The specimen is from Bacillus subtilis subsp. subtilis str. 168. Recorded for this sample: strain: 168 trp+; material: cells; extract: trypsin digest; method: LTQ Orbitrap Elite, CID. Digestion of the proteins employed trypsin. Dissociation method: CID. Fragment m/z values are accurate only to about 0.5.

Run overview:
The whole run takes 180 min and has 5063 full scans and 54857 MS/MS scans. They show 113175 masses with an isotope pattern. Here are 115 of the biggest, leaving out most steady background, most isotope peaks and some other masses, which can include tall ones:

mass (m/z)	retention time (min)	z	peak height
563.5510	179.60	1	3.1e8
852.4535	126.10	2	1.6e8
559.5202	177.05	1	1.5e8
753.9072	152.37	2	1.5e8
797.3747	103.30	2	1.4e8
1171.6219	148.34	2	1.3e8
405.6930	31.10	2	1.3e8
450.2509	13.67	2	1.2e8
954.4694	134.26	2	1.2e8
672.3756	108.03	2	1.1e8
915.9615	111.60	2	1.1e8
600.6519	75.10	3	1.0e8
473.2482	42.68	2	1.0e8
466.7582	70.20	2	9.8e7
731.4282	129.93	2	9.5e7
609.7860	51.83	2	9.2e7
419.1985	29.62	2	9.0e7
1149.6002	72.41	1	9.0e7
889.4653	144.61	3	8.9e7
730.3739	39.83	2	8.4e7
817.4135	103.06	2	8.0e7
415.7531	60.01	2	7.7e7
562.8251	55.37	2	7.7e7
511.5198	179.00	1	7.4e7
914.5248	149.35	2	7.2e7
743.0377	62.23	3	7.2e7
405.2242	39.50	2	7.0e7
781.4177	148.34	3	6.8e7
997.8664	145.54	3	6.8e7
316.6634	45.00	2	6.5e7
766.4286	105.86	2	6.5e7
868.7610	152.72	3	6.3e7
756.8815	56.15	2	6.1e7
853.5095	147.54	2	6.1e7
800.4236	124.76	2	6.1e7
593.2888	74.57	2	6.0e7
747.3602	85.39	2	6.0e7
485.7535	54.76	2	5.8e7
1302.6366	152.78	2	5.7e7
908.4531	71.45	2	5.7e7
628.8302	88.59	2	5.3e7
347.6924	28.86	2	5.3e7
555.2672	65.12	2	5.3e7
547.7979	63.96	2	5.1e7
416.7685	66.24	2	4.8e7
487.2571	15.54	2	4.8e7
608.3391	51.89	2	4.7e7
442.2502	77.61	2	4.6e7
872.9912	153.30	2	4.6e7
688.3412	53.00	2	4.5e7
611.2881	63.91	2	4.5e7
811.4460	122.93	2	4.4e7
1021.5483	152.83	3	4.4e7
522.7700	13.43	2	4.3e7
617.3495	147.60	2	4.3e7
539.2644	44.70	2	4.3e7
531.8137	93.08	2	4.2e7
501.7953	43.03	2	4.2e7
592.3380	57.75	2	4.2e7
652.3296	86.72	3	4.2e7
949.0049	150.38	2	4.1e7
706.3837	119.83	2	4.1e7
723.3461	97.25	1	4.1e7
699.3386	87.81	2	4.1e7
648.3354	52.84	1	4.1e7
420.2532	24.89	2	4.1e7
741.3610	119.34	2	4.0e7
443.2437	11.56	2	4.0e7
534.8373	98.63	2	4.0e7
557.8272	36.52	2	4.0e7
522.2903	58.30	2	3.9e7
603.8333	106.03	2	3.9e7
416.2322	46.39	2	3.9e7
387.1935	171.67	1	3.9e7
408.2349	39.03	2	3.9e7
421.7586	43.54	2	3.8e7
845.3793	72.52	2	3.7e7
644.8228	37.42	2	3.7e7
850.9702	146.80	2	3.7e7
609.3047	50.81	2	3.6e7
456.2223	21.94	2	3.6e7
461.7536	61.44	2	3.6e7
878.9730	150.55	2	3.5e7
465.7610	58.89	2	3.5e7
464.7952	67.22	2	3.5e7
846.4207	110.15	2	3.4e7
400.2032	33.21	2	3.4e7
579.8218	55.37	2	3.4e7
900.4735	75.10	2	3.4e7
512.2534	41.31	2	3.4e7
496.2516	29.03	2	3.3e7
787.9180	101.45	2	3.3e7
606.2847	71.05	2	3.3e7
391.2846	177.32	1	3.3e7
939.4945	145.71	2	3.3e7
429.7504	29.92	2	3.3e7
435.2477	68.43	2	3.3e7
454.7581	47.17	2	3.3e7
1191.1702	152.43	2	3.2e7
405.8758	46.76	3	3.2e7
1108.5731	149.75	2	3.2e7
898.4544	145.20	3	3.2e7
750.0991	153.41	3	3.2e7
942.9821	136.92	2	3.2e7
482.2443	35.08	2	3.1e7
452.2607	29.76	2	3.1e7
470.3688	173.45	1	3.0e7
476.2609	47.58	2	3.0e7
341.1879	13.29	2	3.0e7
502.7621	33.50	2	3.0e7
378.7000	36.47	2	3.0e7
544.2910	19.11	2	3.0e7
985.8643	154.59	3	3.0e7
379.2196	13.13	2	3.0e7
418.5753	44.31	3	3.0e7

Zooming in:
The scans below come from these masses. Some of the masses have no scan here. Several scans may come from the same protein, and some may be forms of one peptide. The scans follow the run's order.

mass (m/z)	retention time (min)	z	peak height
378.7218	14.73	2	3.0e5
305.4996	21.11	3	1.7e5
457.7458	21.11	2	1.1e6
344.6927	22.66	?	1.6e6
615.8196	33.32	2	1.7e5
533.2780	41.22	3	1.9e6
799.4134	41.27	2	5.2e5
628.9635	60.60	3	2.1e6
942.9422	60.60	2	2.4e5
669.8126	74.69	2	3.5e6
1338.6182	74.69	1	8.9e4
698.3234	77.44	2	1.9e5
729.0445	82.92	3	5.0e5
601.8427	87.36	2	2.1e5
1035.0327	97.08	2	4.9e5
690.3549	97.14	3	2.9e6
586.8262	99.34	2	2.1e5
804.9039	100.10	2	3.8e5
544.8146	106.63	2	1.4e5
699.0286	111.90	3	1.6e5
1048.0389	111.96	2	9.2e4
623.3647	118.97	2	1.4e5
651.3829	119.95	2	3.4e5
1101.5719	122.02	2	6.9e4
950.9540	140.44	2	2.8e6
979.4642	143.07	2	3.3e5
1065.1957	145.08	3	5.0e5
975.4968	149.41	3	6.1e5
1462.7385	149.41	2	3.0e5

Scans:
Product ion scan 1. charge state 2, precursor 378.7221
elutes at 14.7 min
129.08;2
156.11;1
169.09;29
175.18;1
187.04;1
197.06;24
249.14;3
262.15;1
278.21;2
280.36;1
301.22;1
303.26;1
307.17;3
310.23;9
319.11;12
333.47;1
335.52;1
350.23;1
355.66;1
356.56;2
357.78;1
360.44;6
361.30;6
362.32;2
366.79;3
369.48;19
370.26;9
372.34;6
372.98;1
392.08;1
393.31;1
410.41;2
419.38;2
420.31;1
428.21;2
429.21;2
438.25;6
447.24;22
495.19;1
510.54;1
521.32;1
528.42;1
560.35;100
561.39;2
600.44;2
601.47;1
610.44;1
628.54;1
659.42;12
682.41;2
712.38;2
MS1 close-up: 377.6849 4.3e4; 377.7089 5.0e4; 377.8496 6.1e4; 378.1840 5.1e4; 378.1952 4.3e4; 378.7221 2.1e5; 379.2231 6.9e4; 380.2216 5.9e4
Sequence: PVLQGSR (99%)
Explained peaks: {"169.09": "a2", "197.06": "b2", "310.23": "b3", "319.11": "y3", "369.48": "prec-H2O^2", "438.25": "b4", "447.24": "y4", "560.35": "y5", "561.39": "y5 M+1", "659.42": "y6"}

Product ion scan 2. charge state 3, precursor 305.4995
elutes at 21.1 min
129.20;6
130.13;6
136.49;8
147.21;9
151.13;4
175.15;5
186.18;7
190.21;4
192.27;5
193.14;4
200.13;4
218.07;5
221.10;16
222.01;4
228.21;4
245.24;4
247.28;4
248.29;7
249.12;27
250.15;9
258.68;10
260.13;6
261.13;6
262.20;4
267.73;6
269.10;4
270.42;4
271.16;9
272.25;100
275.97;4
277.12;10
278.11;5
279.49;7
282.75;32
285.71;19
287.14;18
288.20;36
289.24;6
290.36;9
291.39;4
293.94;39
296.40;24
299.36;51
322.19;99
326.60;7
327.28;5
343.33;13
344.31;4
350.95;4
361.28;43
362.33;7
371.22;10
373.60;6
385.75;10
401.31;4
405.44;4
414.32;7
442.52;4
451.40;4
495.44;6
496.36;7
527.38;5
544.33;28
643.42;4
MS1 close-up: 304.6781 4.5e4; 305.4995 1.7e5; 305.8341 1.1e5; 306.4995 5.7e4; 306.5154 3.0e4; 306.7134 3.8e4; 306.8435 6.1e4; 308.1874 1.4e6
Sequence: THSFAVPR (85%); else another sequence or form (15%)
Explained peaks: {"175.15": "y1", "221.10": "b2-H2O", "272.25": "y2", "322.19": "b6^2", "371.22": "y3", "544.33": "b5", "643.42": "b6"}

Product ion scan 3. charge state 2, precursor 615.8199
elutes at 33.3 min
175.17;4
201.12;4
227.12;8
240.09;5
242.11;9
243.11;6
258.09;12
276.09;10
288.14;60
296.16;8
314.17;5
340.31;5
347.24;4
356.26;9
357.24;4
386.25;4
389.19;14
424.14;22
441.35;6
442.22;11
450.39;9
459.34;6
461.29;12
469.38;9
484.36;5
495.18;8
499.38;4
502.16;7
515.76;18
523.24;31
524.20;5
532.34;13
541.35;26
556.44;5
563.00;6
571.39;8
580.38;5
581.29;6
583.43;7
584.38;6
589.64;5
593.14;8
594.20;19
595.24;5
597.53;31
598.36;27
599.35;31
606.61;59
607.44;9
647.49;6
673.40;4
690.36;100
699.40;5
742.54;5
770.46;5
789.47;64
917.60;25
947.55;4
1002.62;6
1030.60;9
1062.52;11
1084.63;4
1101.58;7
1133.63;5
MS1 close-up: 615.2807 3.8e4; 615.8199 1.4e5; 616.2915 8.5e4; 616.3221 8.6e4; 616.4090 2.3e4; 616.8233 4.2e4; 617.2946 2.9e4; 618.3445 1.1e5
Sequence: EALQVASANAEK (99%)
Explained peaks: {"201.12": "b2", "258.09": "y2-H2O", "276.09": "y2", "296.16": "b3-H2O", "314.17": "b3", "347.24": "y3", "424.14": "b4-H2O", "442.22": "b4", "450.39": "y9-H2O^2", "459.34": "y9^2", "461.29": "y4", "515.76": "y10^2", "523.24": "b5-H2O", "524.20": "b5-H2O M+1", "532.34": "y5", "541.35": "b5", "606.61": "prec-H2O^2", "673.40": "y7-NH3", "690.36": "y7", "699.40": "b7", "742.54": "a8", "770.46": "b8", "789.47": "y8", "917.60": "y9", "1030.60": "y10", "1101.58": "y11"}

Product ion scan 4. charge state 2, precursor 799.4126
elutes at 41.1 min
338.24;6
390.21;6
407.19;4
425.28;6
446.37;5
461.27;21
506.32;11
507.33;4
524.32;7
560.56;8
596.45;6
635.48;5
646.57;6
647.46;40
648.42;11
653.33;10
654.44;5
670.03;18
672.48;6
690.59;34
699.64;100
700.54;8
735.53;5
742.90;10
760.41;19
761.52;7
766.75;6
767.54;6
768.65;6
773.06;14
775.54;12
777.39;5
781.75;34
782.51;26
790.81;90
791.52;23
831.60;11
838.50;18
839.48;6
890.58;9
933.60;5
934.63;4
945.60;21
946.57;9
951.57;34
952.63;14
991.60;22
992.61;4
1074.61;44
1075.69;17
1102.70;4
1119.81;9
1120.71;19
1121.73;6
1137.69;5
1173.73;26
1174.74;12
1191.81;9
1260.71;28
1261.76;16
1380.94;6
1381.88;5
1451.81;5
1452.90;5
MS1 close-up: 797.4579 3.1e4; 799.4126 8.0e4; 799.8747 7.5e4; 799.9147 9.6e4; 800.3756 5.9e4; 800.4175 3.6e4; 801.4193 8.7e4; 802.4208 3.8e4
Sequence: LSHSVENAISVNEAK (99%)
Explained peaks: {"338.24": "b3", "407.19": "b4-H2O", "425.28": "b4", "461.27": "y4", "506.32": "b5-H2O", "524.32": "b5", "635.48": "b6-H2O", "647.46": "y6", "648.42": "y6 M+1", "653.33": "b6", "654.44": "b6 M+1", "690.59": "y13-H2O^2", "699.64": "y13^2", "742.90": "y14^2", "760.41": "y7", "761.52": "y7 M+1", "790.81": "prec-H2O^2", "831.60": "y8", "838.50": "b8", "839.48": "b8 M+1", "933.60": "b9-H2O", "945.60": "y9", "946.57": "y9 M+1", "951.57": "b9", "952.63": "b9 M+1", "1074.61": "y10", "1075.69": "y10 M+1", "1120.71": "b11-NH3", "1121.73": "b11-NH3 M+1", "1137.69": "b11", "1173.73": "y11", "1174.74": "y11 M+1", "1260.71": "y12", "1261.76": "y12 M+1", "1451.81": "b14", "1452.90": "b14 M+1"}

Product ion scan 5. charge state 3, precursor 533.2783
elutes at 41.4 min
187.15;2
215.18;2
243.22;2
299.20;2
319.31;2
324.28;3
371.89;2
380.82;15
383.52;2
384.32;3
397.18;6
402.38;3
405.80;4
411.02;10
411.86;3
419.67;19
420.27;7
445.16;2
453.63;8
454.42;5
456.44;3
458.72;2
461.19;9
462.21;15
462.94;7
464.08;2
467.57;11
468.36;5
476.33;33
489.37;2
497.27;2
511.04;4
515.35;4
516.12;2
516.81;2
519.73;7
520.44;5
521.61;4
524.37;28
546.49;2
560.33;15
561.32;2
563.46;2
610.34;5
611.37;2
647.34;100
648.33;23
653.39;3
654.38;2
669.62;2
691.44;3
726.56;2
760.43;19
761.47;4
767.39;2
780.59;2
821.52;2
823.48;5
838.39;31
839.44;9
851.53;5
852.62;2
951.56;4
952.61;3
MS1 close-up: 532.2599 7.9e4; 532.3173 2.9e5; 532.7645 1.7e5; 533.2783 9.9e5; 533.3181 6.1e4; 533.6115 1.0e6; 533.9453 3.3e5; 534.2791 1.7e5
Same neutral mass as scan 4, in a different charge state and at about the same time. Shared peaks include scan 4's b5, b6, b8, b9, y4, y6 and y7.
Sequence: LSHSVENAISVNEAK (99%)
Explained peaks: {"324.28": "y6^2", "380.82": "y7^2", "384.32": "b7^2", "397.18": "a4", "411.02": "b8-H2O^2 or b8-NH3^2", "419.67": "b8^2", "461.19": "y4", "467.57": "b9-H2O^2 or b9-NH3^2", "476.33": "b9^2", "519.73": "b10^2", "524.37": "b5", "560.33": "y5", "561.32": "y5 M+1", "647.34": "y6", "648.33": "y6 M+1", "653.39": "b6", "654.38": "b6 M+1", "760.43": "y7", "761.47": "y7 M+1", "767.39": "b7", "838.39": "b8", "839.44": "b8 M+1", "951.56": "b9"}

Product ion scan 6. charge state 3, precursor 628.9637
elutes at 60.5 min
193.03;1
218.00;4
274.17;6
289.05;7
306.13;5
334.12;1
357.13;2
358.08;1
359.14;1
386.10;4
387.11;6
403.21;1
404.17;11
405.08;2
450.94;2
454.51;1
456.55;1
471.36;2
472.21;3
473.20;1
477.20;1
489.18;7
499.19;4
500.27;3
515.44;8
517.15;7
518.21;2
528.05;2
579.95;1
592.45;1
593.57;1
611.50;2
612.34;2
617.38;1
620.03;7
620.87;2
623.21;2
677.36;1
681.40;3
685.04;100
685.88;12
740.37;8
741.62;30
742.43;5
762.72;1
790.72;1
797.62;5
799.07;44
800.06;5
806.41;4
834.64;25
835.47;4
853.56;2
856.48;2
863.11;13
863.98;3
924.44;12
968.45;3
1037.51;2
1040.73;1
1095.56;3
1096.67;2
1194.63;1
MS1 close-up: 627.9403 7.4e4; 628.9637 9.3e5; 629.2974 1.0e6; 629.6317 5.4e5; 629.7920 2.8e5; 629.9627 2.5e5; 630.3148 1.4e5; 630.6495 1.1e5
Sequence: C(cam)GADIPIEERDPEEVR (99%)
Explained peaks: {"218.00": "b2", "274.17": "y2", "289.05": "b3", "404.17": "b4", "405.08": "b4 M+1", "499.19": "b5-H2O", "515.44": "y8^2", "517.15": "b5", "518.21": "b5 M+1", "685.04": "y11^2", "741.62": "y12^2 or b13^2", "799.07": "y13^2", "806.41": "b14^2", "834.64": "y14^2", "863.11": "y15^2"}

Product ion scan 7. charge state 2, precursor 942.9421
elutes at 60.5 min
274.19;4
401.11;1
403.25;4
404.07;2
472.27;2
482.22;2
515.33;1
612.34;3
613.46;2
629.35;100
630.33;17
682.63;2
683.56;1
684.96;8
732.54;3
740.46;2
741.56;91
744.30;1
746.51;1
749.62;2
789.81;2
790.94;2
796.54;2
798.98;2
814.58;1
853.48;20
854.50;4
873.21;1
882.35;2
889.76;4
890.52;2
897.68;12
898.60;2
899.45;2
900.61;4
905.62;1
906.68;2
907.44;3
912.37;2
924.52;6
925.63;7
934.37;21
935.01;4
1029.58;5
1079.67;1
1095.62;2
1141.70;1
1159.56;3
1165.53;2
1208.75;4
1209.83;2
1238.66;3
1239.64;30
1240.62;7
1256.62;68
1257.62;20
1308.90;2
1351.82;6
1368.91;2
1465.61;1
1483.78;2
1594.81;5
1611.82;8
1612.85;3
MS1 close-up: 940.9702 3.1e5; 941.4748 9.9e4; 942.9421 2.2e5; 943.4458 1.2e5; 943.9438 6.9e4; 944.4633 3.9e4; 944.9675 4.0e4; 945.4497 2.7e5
Sequence: C(cam)GADIPIEERDPEEVR (99%)
Explained peaks: {"274.19": "y2", "403.25": "y3", "612.34": "y5-NH3", "629.35": "y5", "630.33": "y5 M+1", "684.96": "y11^2", "732.54": "y12-H2O^2", "741.56": "y12^2", "900.61": "y7", "1029.58": "y8", "1238.66": "b11-H2O", "1239.64": "b11-NH3", "1240.62": "b11-NH3 M+1", "1256.62": "b11", "1257.62": "b11 M+1", "1351.82": "y11-NH3", "1594.81": "b14-NH3", "1611.82": "b14", "1612.85": "b14 M+1"}

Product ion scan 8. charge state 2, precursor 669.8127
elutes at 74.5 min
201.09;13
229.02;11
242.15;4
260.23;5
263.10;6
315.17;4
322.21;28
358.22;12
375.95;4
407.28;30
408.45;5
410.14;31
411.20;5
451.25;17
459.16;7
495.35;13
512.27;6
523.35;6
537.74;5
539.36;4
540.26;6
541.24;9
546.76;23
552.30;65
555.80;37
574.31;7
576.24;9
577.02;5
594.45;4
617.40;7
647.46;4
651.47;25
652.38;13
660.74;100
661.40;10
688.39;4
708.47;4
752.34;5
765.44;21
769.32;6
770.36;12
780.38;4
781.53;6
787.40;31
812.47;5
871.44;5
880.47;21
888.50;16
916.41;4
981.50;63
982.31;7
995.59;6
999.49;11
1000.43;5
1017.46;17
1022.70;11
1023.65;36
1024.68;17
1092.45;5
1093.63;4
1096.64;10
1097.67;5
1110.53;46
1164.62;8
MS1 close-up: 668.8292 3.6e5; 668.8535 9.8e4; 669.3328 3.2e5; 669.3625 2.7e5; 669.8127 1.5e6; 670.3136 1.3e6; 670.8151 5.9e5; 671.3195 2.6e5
Sequence: DIETDNVTEFR (99%)
Explained peaks: {"201.09": "a2", "229.02": "b2", "322.21": "y2", "358.22": "b3", "451.25": "y3", "459.16": "b4", "546.76": "y9-H2O^2", "552.30": "y4", "555.80": "y9^2", "574.31": "b5", "651.47": "y5", "652.38": "y5 M+1", "660.74": "prec-H2O^2", "688.39": "b6", "765.44": "y6", "769.32": "b7-H2O", "770.36": "b7-NH3", "787.40": "b7", "871.44": "b8-NH3", "880.47": "y7", "888.50": "b8", "981.50": "y8", "982.31": "y8 M+1", "999.49": "b9-H2O", "1017.46": "b9", "1092.45": "y9-H2O", "1110.53": "y9", "1164.62": "b10"}

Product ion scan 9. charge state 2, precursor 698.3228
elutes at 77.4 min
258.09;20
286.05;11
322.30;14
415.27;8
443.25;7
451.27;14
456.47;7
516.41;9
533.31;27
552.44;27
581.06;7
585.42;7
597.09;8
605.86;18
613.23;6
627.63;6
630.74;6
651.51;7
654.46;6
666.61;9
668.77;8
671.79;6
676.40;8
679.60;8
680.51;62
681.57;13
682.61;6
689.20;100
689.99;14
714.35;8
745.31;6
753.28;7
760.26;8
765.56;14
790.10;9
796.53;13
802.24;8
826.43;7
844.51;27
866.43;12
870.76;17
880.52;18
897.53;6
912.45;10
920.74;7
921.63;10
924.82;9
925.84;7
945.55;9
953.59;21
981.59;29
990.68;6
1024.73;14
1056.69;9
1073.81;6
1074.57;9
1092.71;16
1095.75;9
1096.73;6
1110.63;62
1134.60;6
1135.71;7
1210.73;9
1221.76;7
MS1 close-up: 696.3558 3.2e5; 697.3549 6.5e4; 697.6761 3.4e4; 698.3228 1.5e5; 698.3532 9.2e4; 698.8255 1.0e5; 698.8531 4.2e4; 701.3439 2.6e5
Compared with scan 8, the neutral mass is about 57.02 Da heavier. Recurring here: that scan's y2, y3, y4, y5, y6, y7, y8 and y9. Shifted by that mass: that scan's b3 to 415.27, b4 to 516.41, b6 to 745.31, b7 to 844.51, b8 to 945.55.
Sequence: (cam)-DIETDNVTEFR (70%); else another sequence or form (30%)
Explained peaks: {"322.30": "y2", "415.27": "b3", "451.27": "y3", "516.41": "b4", "552.44": "y4", "613.23": "b5-H2O", "651.51": "y5", "689.20": "prec-H2O^2", "745.31": "b6", "765.56": "y6", "826.43": "b7-H2O", "844.51": "b7", "880.52": "y7", "945.55": "b8", "981.59": "y8", "1074.57": "b9", "1110.63": "y9", "1221.76": "b10"}

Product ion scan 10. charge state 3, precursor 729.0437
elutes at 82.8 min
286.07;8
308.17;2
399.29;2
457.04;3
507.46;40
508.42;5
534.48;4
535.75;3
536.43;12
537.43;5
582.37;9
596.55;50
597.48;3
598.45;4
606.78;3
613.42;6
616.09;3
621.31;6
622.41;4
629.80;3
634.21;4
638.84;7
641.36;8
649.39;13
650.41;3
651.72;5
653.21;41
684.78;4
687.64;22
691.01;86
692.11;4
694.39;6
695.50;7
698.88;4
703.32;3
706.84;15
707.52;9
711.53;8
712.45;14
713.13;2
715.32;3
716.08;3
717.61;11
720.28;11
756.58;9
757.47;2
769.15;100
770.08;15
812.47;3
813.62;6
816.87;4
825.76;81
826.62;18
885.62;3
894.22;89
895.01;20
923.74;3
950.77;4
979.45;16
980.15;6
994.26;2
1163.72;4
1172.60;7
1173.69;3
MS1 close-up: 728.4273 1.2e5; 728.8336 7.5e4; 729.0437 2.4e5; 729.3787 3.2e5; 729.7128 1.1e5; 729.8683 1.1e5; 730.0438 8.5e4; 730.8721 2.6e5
Sequence: DLGLHIYAC(cam)ETRPVLQGSR (99%)
Explained peaks: {"286.07": "b3", "399.29": "b4", "507.46": "y9^2", "536.43": "b5", "537.43": "b5 M+1", "596.55": "y15^3", "649.39": "b6", "650.41": "b6 M+1", "653.21": "y17^3", "687.64": "y12^2", "691.01": "y18^3", "706.84": "b12-H2O^2 or b12-NH3^2", "756.58": "y7", "757.47": "y7 M+1", "769.15": "y13^2", "812.47": "b7", "813.62": "b14^2", "825.76": "y14^2", "894.22": "y15^2", "950.77": "y16^2", "979.45": "y17^2", "1172.60": "b10", "1173.69": "b10 M+1"}

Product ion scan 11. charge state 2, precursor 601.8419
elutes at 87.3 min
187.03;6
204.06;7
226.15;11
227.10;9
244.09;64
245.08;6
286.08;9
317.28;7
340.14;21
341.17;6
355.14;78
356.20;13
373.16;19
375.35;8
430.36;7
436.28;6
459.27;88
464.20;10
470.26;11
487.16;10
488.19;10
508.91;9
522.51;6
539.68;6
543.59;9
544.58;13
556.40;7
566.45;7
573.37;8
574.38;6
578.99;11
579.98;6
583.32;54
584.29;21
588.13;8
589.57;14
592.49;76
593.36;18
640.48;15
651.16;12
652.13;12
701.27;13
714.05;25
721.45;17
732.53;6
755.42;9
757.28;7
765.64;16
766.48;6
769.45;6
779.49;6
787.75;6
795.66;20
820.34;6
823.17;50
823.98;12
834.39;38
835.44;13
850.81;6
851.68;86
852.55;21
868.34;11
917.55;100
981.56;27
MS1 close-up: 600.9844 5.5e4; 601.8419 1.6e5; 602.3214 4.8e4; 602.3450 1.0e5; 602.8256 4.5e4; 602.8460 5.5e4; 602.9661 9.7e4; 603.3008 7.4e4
Sequence: EGVPVQYIIGK (99%)
Explained peaks: {"204.06": "y2", "286.08": "b3", "317.28": "y3", "355.14": "a4", "430.36": "y4", "459.27": "y8^2", "464.20": "b5-H2O", "508.91": "y9^2", "592.49": "prec-H2O^2", "721.45": "y6", "755.42": "b7-H2O", "820.34": "y7", "868.34": "b8-H2O", "917.55": "y8", "981.56": "b9-H2O"}

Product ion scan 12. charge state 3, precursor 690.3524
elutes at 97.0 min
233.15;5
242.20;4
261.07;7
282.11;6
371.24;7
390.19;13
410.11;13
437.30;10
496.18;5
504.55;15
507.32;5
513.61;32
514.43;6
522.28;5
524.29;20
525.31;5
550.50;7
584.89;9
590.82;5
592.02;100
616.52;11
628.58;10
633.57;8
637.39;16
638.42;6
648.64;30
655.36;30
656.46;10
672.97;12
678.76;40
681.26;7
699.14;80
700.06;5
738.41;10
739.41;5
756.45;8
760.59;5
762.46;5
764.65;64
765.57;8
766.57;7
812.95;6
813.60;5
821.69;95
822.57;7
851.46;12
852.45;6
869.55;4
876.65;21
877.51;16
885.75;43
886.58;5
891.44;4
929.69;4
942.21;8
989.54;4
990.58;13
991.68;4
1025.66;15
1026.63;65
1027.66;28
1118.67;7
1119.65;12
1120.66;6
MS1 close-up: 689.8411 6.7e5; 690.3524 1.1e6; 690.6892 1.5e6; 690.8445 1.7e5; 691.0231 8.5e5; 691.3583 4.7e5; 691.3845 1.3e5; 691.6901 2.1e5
Sequence: EGLQNMTLRPYESIVYR (99%)
Explained peaks: {"282.11": "b3-H2O", "410.11": "b4-H2O", "437.30": "y3", "513.61": "y8^2 or b9-H2O^2", "522.28": "b9^2", "524.29": "b5-H2O", "550.50": "y4", "592.02": "y9^2", "628.58": "y15^3", "637.39": "y5", "638.42": "y5 M+1", "648.64": "y10^2", "655.36": "b6-H2O", "656.46": "b6-H2O M+1", "699.14": "y11^2", "756.45": "b7-H2O", "760.59": "b13^2", "764.65": "y12^2", "821.69": "y13^2", "876.65": "y14-H2O^2", "885.75": "y14^2", "942.21": "y15^2", "1026.63": "y8", "1027.66": "y8 M+1"}

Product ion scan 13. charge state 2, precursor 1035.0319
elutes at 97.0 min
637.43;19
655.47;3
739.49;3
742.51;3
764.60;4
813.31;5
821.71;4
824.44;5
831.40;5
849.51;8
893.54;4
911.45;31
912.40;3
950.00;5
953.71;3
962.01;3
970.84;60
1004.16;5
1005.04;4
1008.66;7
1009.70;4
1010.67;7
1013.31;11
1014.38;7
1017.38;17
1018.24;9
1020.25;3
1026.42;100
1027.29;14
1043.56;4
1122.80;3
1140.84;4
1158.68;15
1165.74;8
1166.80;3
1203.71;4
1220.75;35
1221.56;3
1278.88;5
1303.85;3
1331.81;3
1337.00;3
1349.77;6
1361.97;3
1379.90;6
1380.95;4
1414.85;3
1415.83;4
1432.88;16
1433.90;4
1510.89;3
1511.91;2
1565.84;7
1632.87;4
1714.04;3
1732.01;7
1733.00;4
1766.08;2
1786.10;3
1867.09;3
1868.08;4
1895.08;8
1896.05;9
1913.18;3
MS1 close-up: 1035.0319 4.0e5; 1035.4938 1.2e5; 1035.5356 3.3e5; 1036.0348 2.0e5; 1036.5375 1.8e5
The same neutral mass as scan 12, at another charge and at about the same time. The peaks in common include scan 12's y5, y12^2 and y13^2.
Sequence: EGLQNMTLRPYESIVYR (99%)
Explained peaks: {"637.43": "y5", "655.47": "b6-H2O", "764.60": "y12^2", "821.71": "y13^2", "970.84": "y16^2", "1008.66": "y8-H2O", "1026.42": "prec-H2O^2", "1043.56": "b9", "1122.80": "b10-H2O", "1140.84": "b10", "1165.74": "y9-NH3", "1166.80": "y9-NH3 M+1", "1278.88": "y10-NH3", "1303.85": "b11", "1379.90": "y11-NH3", "1380.95": "y11-NH3 M+1", "1414.85": "b12-H2O", "1415.83": "b12-NH3", "1432.88": "b12", "1433.90": "b12 M+1", "1510.89": "y12-NH3", "1511.91": "y12-NH3 M+1", "1632.87": "b14", "1714.04": "b15-H2O", "1732.01": "b15", "1733.00": "b15 M+1", "1867.09": "a16", "1895.08": "b16", "1896.05": "b16 M+1"}

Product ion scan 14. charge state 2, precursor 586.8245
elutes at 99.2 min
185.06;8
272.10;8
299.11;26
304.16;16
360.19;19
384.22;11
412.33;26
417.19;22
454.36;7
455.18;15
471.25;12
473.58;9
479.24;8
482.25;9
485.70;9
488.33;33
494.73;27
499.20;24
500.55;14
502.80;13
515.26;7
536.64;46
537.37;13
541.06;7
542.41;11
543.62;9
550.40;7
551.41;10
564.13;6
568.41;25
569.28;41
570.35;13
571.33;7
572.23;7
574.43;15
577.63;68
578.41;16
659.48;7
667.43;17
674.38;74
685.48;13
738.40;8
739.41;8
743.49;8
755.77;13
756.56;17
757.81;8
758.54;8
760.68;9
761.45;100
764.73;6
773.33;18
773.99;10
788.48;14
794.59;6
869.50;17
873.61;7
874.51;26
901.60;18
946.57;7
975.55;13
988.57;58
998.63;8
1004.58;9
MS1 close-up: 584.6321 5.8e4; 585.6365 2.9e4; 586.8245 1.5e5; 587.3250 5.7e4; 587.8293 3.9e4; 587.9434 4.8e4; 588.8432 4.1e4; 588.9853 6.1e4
Sequence: AINLSWALER (99%)
Explained peaks: {"185.06": "b2", "299.11": "b3", "304.16": "y2", "384.22": "a4", "412.33": "b4", "417.19": "y3", "471.25": "y4-NH3", "482.25": "b5-NH3", "488.33": "y4", "499.20": "b5", "551.41": "y9^2", "577.63": "prec-H2O^2", "667.43": "b6-H2O", "674.38": "y5", "685.48": "b6", "738.40": "b7-H2O", "739.41": "b7-NH3", "743.49": "y6-H2O", "756.56": "b7", "761.45": "y6", "869.50": "b8", "874.51": "y7", "988.57": "y8", "998.63": "b9"}

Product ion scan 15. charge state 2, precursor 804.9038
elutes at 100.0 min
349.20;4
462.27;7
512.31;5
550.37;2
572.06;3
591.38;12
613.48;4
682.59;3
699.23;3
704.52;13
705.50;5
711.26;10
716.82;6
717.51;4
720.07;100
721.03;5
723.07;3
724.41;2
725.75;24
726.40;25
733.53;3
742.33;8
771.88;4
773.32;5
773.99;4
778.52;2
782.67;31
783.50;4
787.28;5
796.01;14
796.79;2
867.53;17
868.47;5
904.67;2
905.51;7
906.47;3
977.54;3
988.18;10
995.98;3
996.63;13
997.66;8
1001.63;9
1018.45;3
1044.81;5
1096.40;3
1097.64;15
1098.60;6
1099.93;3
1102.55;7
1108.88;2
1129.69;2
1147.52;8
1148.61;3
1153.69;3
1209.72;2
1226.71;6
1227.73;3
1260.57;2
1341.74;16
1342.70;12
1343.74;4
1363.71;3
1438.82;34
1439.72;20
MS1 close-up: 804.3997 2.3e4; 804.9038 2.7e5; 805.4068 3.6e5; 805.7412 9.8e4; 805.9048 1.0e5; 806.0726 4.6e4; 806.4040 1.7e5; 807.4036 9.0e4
Sequence: (cam)-LPDETEYLELTTK (85%); else another sequence or form (15%)
Explained peaks: {"349.20": "y3", "462.27": "y4", "512.31": "b4", "591.38": "y5", "613.48": "b5", "704.52": "y6", "705.50": "y6 M+1", "720.07": "y12^2", "724.41": "b6-H2O", "742.33": "b6", "796.01": "prec-H2O^2", "867.53": "y7", "868.47": "y7 M+1", "905.51": "b7", "906.47": "b7 M+1", "996.63": "y8", "997.66": "y8 M+1", "1018.45": "b8", "1097.64": "y9", "1098.60": "y9 M+1", "1129.69": "b9-H2O", "1147.52": "b9", "1148.61": "b9 M+1", "1209.72": "y10-NH3", "1226.71": "y10", "1227.73": "y10 M+1", "1260.57": "b10", "1341.74": "y11", "1342.70": "y11 M+1", "1438.82": "y12", "1439.72": "y12 M+1"}

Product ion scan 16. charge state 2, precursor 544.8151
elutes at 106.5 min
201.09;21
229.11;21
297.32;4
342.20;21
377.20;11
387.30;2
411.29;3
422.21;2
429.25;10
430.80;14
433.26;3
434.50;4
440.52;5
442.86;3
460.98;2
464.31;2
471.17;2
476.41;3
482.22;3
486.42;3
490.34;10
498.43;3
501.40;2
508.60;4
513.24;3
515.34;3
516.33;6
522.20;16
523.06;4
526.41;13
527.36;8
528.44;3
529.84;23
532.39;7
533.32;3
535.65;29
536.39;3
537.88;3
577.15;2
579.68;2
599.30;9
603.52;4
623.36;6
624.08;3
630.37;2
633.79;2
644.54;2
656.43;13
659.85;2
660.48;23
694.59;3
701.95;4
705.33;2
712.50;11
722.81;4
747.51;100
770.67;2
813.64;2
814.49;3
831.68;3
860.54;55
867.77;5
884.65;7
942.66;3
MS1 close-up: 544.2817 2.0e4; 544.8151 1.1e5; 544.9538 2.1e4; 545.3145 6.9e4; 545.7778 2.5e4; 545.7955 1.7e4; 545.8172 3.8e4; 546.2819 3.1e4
Sequence: DLISGIITEK (99%)
Explained peaks: {"201.09": "a2", "229.11": "b2", "342.20": "b3", "377.20": "y3", "411.29": "b4-H2O", "429.25": "b4", "430.80": "y8^2", "486.42": "b5", "490.34": "y4", "535.65": "prec-H2O^2", "599.30": "b6", "660.48": "y6", "712.50": "b7", "747.51": "y7", "813.64": "b8", "860.54": "y8", "942.66": "b9"}

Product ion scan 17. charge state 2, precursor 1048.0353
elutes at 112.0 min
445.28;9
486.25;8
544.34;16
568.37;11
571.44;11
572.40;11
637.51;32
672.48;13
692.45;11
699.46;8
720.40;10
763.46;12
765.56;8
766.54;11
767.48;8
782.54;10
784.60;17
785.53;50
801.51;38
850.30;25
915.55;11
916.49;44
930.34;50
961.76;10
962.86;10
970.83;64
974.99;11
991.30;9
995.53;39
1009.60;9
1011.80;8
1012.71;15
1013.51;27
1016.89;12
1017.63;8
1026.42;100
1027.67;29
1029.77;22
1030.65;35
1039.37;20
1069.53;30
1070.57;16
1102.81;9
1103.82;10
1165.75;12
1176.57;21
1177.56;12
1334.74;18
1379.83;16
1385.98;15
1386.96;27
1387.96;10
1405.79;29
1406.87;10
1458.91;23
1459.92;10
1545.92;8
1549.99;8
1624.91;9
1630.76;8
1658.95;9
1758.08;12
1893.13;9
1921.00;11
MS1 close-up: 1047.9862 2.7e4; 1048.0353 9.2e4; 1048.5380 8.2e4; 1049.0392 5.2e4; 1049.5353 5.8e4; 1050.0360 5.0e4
Compared with scan 13, the neutral mass is about 26.01 Da heavier. The peaks in common include scan 13's y5 and y16^2. Shifted by that mass: scan 13's b9 to 1069.53, b12 to 1458.91, b14 to 1658.95, b15 to 1758.08, b16 to 1921.00.
Sequence: (+26)-EGLQNMTLRPYESIVYR (85%); else another sequence or form (15%)
Explained peaks: {"568.37": "b5", "637.51": "y5", "699.46": "b6", "766.54": "y6", "782.54": "b7-H2O", "970.83": "y16^2", "1009.60": "y8-NH3", "1026.42": "y8", "1039.37": "prec-H2O^2", "1069.53": "b9", "1070.57": "b9 M+1", "1379.83": "y11-NH3", "1458.91": "b12", "1459.92": "b12 M+1", "1545.92": "b13", "1624.91": "y13-NH3", "1658.95": "b14", "1758.08": "b15", "1921.00": "b16"}

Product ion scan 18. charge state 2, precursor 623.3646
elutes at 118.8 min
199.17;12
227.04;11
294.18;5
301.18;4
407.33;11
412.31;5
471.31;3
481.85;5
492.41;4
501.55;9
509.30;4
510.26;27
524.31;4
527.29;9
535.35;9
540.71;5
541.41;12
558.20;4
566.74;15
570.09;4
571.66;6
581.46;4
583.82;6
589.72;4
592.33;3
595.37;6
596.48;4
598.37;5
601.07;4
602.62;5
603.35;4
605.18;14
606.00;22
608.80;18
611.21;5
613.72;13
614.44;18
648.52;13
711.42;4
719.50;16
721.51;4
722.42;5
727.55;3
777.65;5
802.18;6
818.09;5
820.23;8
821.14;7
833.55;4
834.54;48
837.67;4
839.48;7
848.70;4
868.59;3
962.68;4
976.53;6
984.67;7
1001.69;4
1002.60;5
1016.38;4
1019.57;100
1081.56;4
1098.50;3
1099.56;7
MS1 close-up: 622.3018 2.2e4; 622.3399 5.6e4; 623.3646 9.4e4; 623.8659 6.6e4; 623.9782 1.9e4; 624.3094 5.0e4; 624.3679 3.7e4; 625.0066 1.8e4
Sequence: LIGQN(deam)ALQLFK (98%)
Explained peaks: {"199.17": "a2", "227.04": "b2", "294.18": "y2", "407.33": "y3", "412.31": "b4", "481.85": "y8^2", "509.30": "b5-H2O", "510.26": "b5-NH3 or y9^2", "527.29": "b5", "535.35": "y4", "566.74": "y10^2", "598.37": "b6", "614.44": "prec-H2O^2", "648.52": "y5", "711.42": "b7", "719.50": "y6", "834.54": "y7", "839.48": "b8", "962.68": "y8", "1002.60": "y9-NH3", "1019.57": "y9", "1081.56": "b10-H2O", "1099.56": "b10"}

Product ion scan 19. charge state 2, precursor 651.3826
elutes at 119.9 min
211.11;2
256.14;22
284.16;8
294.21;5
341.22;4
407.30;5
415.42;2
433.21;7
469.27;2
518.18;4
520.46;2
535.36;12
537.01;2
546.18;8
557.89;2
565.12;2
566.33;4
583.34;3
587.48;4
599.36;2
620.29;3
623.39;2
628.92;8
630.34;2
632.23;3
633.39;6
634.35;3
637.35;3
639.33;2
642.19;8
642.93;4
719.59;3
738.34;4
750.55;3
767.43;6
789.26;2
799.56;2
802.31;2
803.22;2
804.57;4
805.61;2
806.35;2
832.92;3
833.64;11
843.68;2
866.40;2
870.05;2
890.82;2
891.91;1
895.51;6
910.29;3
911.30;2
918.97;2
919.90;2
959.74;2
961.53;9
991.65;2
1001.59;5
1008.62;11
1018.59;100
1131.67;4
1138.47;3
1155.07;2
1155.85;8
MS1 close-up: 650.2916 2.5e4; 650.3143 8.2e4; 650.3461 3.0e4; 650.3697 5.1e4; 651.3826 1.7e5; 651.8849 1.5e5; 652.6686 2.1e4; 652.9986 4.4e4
Relative to scan 18, the neutral mass is about 56.04 Da heavier. Recurring here: that scan's y2, y3, y4 and y6. Moved by the same mass: scan 18's b5 to 583.34, b7 to 767.43, b8 to 895.51, b10 to 1155.85, y8 to 1018.59 (y9 here).
Sequence: (cam)-LIGQNALQLFK (80%); else another sequence or form (20%)
Explained peaks: {"256.14": "a2", "284.16": "b2", "294.21": "y2", "341.22": "b3", "407.30": "y3", "469.27": "b4", "535.36": "y4", "583.34": "b5", "637.35": "b6-NH3", "642.19": "prec-H2O^2", "719.59": "y6", "767.43": "b7", "833.64": "y7", "895.51": "b8", "961.53": "y8", "991.65": "b9-NH3", "1001.59": "y9-NH3", "1008.62": "b9", "1018.59": "y9", "1131.67": "y10", "1155.85": "b10"}

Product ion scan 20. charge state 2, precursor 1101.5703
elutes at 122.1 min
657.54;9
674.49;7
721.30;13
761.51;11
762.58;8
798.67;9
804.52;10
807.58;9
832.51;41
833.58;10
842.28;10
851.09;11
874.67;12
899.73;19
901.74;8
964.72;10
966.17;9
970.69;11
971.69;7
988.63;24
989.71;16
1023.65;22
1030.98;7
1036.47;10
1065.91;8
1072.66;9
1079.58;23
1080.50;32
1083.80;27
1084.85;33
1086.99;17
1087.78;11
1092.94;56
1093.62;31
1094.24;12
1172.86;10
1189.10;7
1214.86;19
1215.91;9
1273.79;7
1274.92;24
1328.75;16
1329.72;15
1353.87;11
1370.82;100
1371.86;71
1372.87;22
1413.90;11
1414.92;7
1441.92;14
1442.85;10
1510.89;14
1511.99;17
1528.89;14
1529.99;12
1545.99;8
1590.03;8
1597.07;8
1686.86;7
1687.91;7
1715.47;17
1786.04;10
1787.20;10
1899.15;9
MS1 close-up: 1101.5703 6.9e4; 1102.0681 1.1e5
Against scan 14, this peptide measures about 1029.49 Da heavier. The peaks in common include scan 14's y5, y6, y7 and y8. Moved by the same mass: that scan's b2 to 1214.86 (b11 here), b3 to 1328.75 (b12 here), b4 to 1441.92 (b13 here), b5 to 1528.89 (b14 here), b7 to 1786.04 (b16 here).
Sequence: (pyro)-QYLNSSRPTAINLSWALER (99%)
Explained peaks: {"674.49": "y5", "761.51": "y6", "798.67": "y14-H2O^2", "804.52": "a7", "807.58": "y14^2", "832.51": "b7", "833.58": "b7 M+1", "851.09": "y15^2", "874.67": "y7", "901.74": "a8", "964.72": "y17^2", "970.69": "y8-H2O", "988.63": "y8", "989.71": "y8 M+1", "1092.94": "prec-H2O^2", "1172.86": "y10", "1214.86": "b11", "1215.91": "b11 M+1", "1273.79": "y11", "1328.75": "b12", "1329.72": "b12 M+1", "1353.87": "y12-NH3", "1370.82": "y12", "1371.86": "y12 M+1", "1441.92": "b13", "1442.85": "b13 M+1", "1510.89": "b14-H2O", "1528.89": "b14", "1529.99": "b14 M+1", "1597.07": "y14-NH3", "1686.86": "a15", "1786.04": "b16", "1787.20": "b16 M+1", "1899.15": "b17"}

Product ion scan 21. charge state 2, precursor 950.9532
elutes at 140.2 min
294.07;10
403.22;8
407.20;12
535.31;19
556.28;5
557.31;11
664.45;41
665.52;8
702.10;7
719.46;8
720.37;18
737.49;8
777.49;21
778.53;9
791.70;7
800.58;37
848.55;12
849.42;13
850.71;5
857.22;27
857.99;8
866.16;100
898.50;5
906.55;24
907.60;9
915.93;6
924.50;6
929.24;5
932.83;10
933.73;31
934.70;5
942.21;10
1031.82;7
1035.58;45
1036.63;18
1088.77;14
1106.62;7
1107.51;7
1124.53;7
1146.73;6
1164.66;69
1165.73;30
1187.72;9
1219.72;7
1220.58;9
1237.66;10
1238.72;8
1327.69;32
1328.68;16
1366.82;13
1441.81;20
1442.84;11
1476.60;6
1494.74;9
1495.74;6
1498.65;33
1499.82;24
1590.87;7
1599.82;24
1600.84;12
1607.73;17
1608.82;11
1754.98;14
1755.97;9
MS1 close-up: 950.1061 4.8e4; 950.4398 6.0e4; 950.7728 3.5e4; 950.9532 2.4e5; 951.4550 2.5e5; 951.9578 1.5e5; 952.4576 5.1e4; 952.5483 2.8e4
Sequence: GIMTGNYEEEIEQLFK (99%)
Explained peaks: {"403.22": "b4", "407.20": "y3", "535.31": "y4", "556.28": "b6-H2O", "557.31": "b6-NH3", "664.45": "y5", "665.52": "y5 M+1", "719.46": "b7-H2O", "720.37": "b7-NH3", "737.49": "b7", "777.49": "y6", "778.53": "y6 M+1", "800.58": "y13^2", "849.42": "b8-NH3", "866.16": "y14^2", "906.55": "y7", "907.60": "y7 M+1", "942.21": "prec-H2O^2", "1035.58": "y8", "1036.63": "y8 M+1", "1106.62": "b10-H2O", "1124.53": "b10", "1146.73": "y9-H2O", "1164.66": "y9", "1165.73": "y9 M+1", "1219.72": "b11-H2O", "1220.58": "b11-NH3", "1237.66": "b11", "1238.72": "b11 M+1", "1327.69": "y10", "1328.68": "y10 M+1", "1441.81": "y11", "1442.84": "y11 M+1", "1476.60": "b13-H2O", "1494.74": "b13", "1495.74": "b13 M+1", "1498.65": "y12", "1499.82": "y12 M+1", "1590.87": "b14-NH3", "1599.82": "y13", "1600.84": "y13 M+1", "1607.73": "b14", "1608.82": "b14 M+1", "1754.98": "b15", "1755.97": "b15 M+1"}

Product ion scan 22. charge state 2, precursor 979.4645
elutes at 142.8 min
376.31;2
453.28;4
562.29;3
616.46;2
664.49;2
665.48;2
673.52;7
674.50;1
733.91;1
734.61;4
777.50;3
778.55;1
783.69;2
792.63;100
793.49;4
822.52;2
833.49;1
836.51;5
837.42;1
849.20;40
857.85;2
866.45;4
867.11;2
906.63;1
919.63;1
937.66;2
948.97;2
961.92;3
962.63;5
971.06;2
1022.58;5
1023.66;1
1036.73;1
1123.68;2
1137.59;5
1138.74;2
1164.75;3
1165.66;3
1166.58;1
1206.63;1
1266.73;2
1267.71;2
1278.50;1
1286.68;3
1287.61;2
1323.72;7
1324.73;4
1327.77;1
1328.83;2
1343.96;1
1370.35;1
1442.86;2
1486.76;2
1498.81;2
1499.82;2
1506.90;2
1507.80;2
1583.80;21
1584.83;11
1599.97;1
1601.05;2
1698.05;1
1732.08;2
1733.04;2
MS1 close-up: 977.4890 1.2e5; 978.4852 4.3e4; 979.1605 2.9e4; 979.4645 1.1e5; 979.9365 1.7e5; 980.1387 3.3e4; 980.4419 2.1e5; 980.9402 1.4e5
Sequence: (cam)-GIMTGNYEEEIEQLFK (35%); else another sequence or form (65%)
Explained peaks: {"777.50": "y6", "778.55": "y6 M+1", "1164.75": "y9"}

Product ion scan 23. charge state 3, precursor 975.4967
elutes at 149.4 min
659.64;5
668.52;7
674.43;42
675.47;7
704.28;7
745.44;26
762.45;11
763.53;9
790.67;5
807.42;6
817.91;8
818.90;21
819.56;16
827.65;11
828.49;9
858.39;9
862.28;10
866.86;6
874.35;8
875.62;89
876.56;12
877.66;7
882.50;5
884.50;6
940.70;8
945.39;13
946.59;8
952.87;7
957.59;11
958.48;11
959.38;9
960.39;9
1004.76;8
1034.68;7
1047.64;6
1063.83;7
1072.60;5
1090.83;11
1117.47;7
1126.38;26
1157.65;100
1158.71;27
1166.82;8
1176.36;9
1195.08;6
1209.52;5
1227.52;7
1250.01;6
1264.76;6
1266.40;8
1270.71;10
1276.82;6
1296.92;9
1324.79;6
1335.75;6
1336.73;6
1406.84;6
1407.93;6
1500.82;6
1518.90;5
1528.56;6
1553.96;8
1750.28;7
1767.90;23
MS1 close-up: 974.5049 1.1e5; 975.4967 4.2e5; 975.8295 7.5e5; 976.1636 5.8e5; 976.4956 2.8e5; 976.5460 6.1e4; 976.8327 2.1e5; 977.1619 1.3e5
Sequence: LLVINNFYGTEAAFTLPDSLAPDEWK (90%)
Explained peaks: {"674.43": "y5", "675.47": "y5 M+1", "745.44": "y6", "818.90": "b15-H2O^2", "858.39": "y7", "875.62": "b16-H2O^2", "884.50": "b16^2", "945.39": "y8", "946.59": "y8 M+1", "1034.68": "b9", "1090.83": "b20^2", "1126.38": "b21^2", "1157.65": "y10", "1158.71": "y10 M+1", "1264.76": "b11", "1270.71": "y11", "1296.92": "b24^2", "1335.75": "b12", "1406.84": "b13", "1407.93": "b13 M+1", "1500.82": "y13-H2O", "1518.90": "y13", "1553.96": "b14", "1767.90": "b16"}

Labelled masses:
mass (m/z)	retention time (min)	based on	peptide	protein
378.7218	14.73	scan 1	PVLQGSR	mtnA
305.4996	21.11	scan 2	THSFAVPR	mtnA
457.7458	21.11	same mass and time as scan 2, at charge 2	THSFAVPR	mtnA
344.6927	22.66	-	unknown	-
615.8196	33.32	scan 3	EALQVASANAEK	prmC
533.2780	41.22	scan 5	LSHSVENAISVNEAK	mtnA
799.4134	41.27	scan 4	LSHSVENAISVNEAK	mtnA
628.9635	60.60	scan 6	C(cam)GADIPIEERDPEEVR	mtnA
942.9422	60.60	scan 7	C(cam)GADIPIEERDPEEVR	mtnA
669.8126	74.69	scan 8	DIETDNVTEFR	mtnA
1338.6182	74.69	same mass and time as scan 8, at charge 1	DIETDNVTEFR	mtnA
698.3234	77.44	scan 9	(cam)-DIETDNVTEFR (uncertain)	mtnA, if the peptide is right
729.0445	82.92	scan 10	DLGLHIYAC(cam)ETRPVLQGSR	mtnA
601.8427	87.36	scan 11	EGVPVQYIIGK	prmC
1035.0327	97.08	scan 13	EGLQNMTLRPYESIVYR	treA
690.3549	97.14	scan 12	EGLQNMTLRPYESIVYR	treA
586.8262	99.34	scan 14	AINLSWALER	mtnA
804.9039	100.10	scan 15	(cam)-LPDETEYLELTTK	mtnA
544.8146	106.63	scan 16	DLISGIITEK	mtnA
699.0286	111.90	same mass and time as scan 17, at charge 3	(+26)-EGLQNMTLRPYESIVYR	treA
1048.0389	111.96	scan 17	(+26)-EGLQNMTLRPYESIVYR	treA
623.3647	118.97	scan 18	LIGQN(deam)ALQLFK	mtnA
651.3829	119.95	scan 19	(cam)-LIGQNALQLFK (uncertain)	mtnA, if the peptide is right
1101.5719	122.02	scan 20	(pyro)-QYLNSSRPTAINLSWALER	mtnA
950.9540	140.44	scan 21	GIMTGNYEEEIEQLFK	mtnA
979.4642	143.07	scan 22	(cam)-GIMTGNYEEEIEQLFK (only a guess)	mtnA, if the peptide is right
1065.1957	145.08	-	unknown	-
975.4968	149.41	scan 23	LLVINNFYGTEAAFTLPDSLAPDEWK	treA
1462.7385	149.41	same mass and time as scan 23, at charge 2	LLVINNFYGTEAAFTLPDSLAPDEWK	treA

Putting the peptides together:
- Scans 1, 2, 4, 5, 6, 7, 8, 10, 14, 15, 16, 18, 20 and 21: 12 peptides of Methylthioribose-1-phosphate isomerase (mtnA, O31662). These scans cover residues 2-9, 26-38, 70-80, 88-121, 141-151, 184-202, 283-298 and 323-348 of its 353 residues. Scans 9, 19 and 22 may belong here too.
- Scans 3 and 11: 2 peptides of Release factor glutamine methyltransferase (prmC, P45873). These scans cover residues 65-75 and 150-161 of its 288 residues.
- Scans 12, 13, 17 and 23: 2 peptides of Trehalose-6-phosphate hydrolase (treA, P39795). These scans cover residues 503-528 and 540-556 of its 561 residues.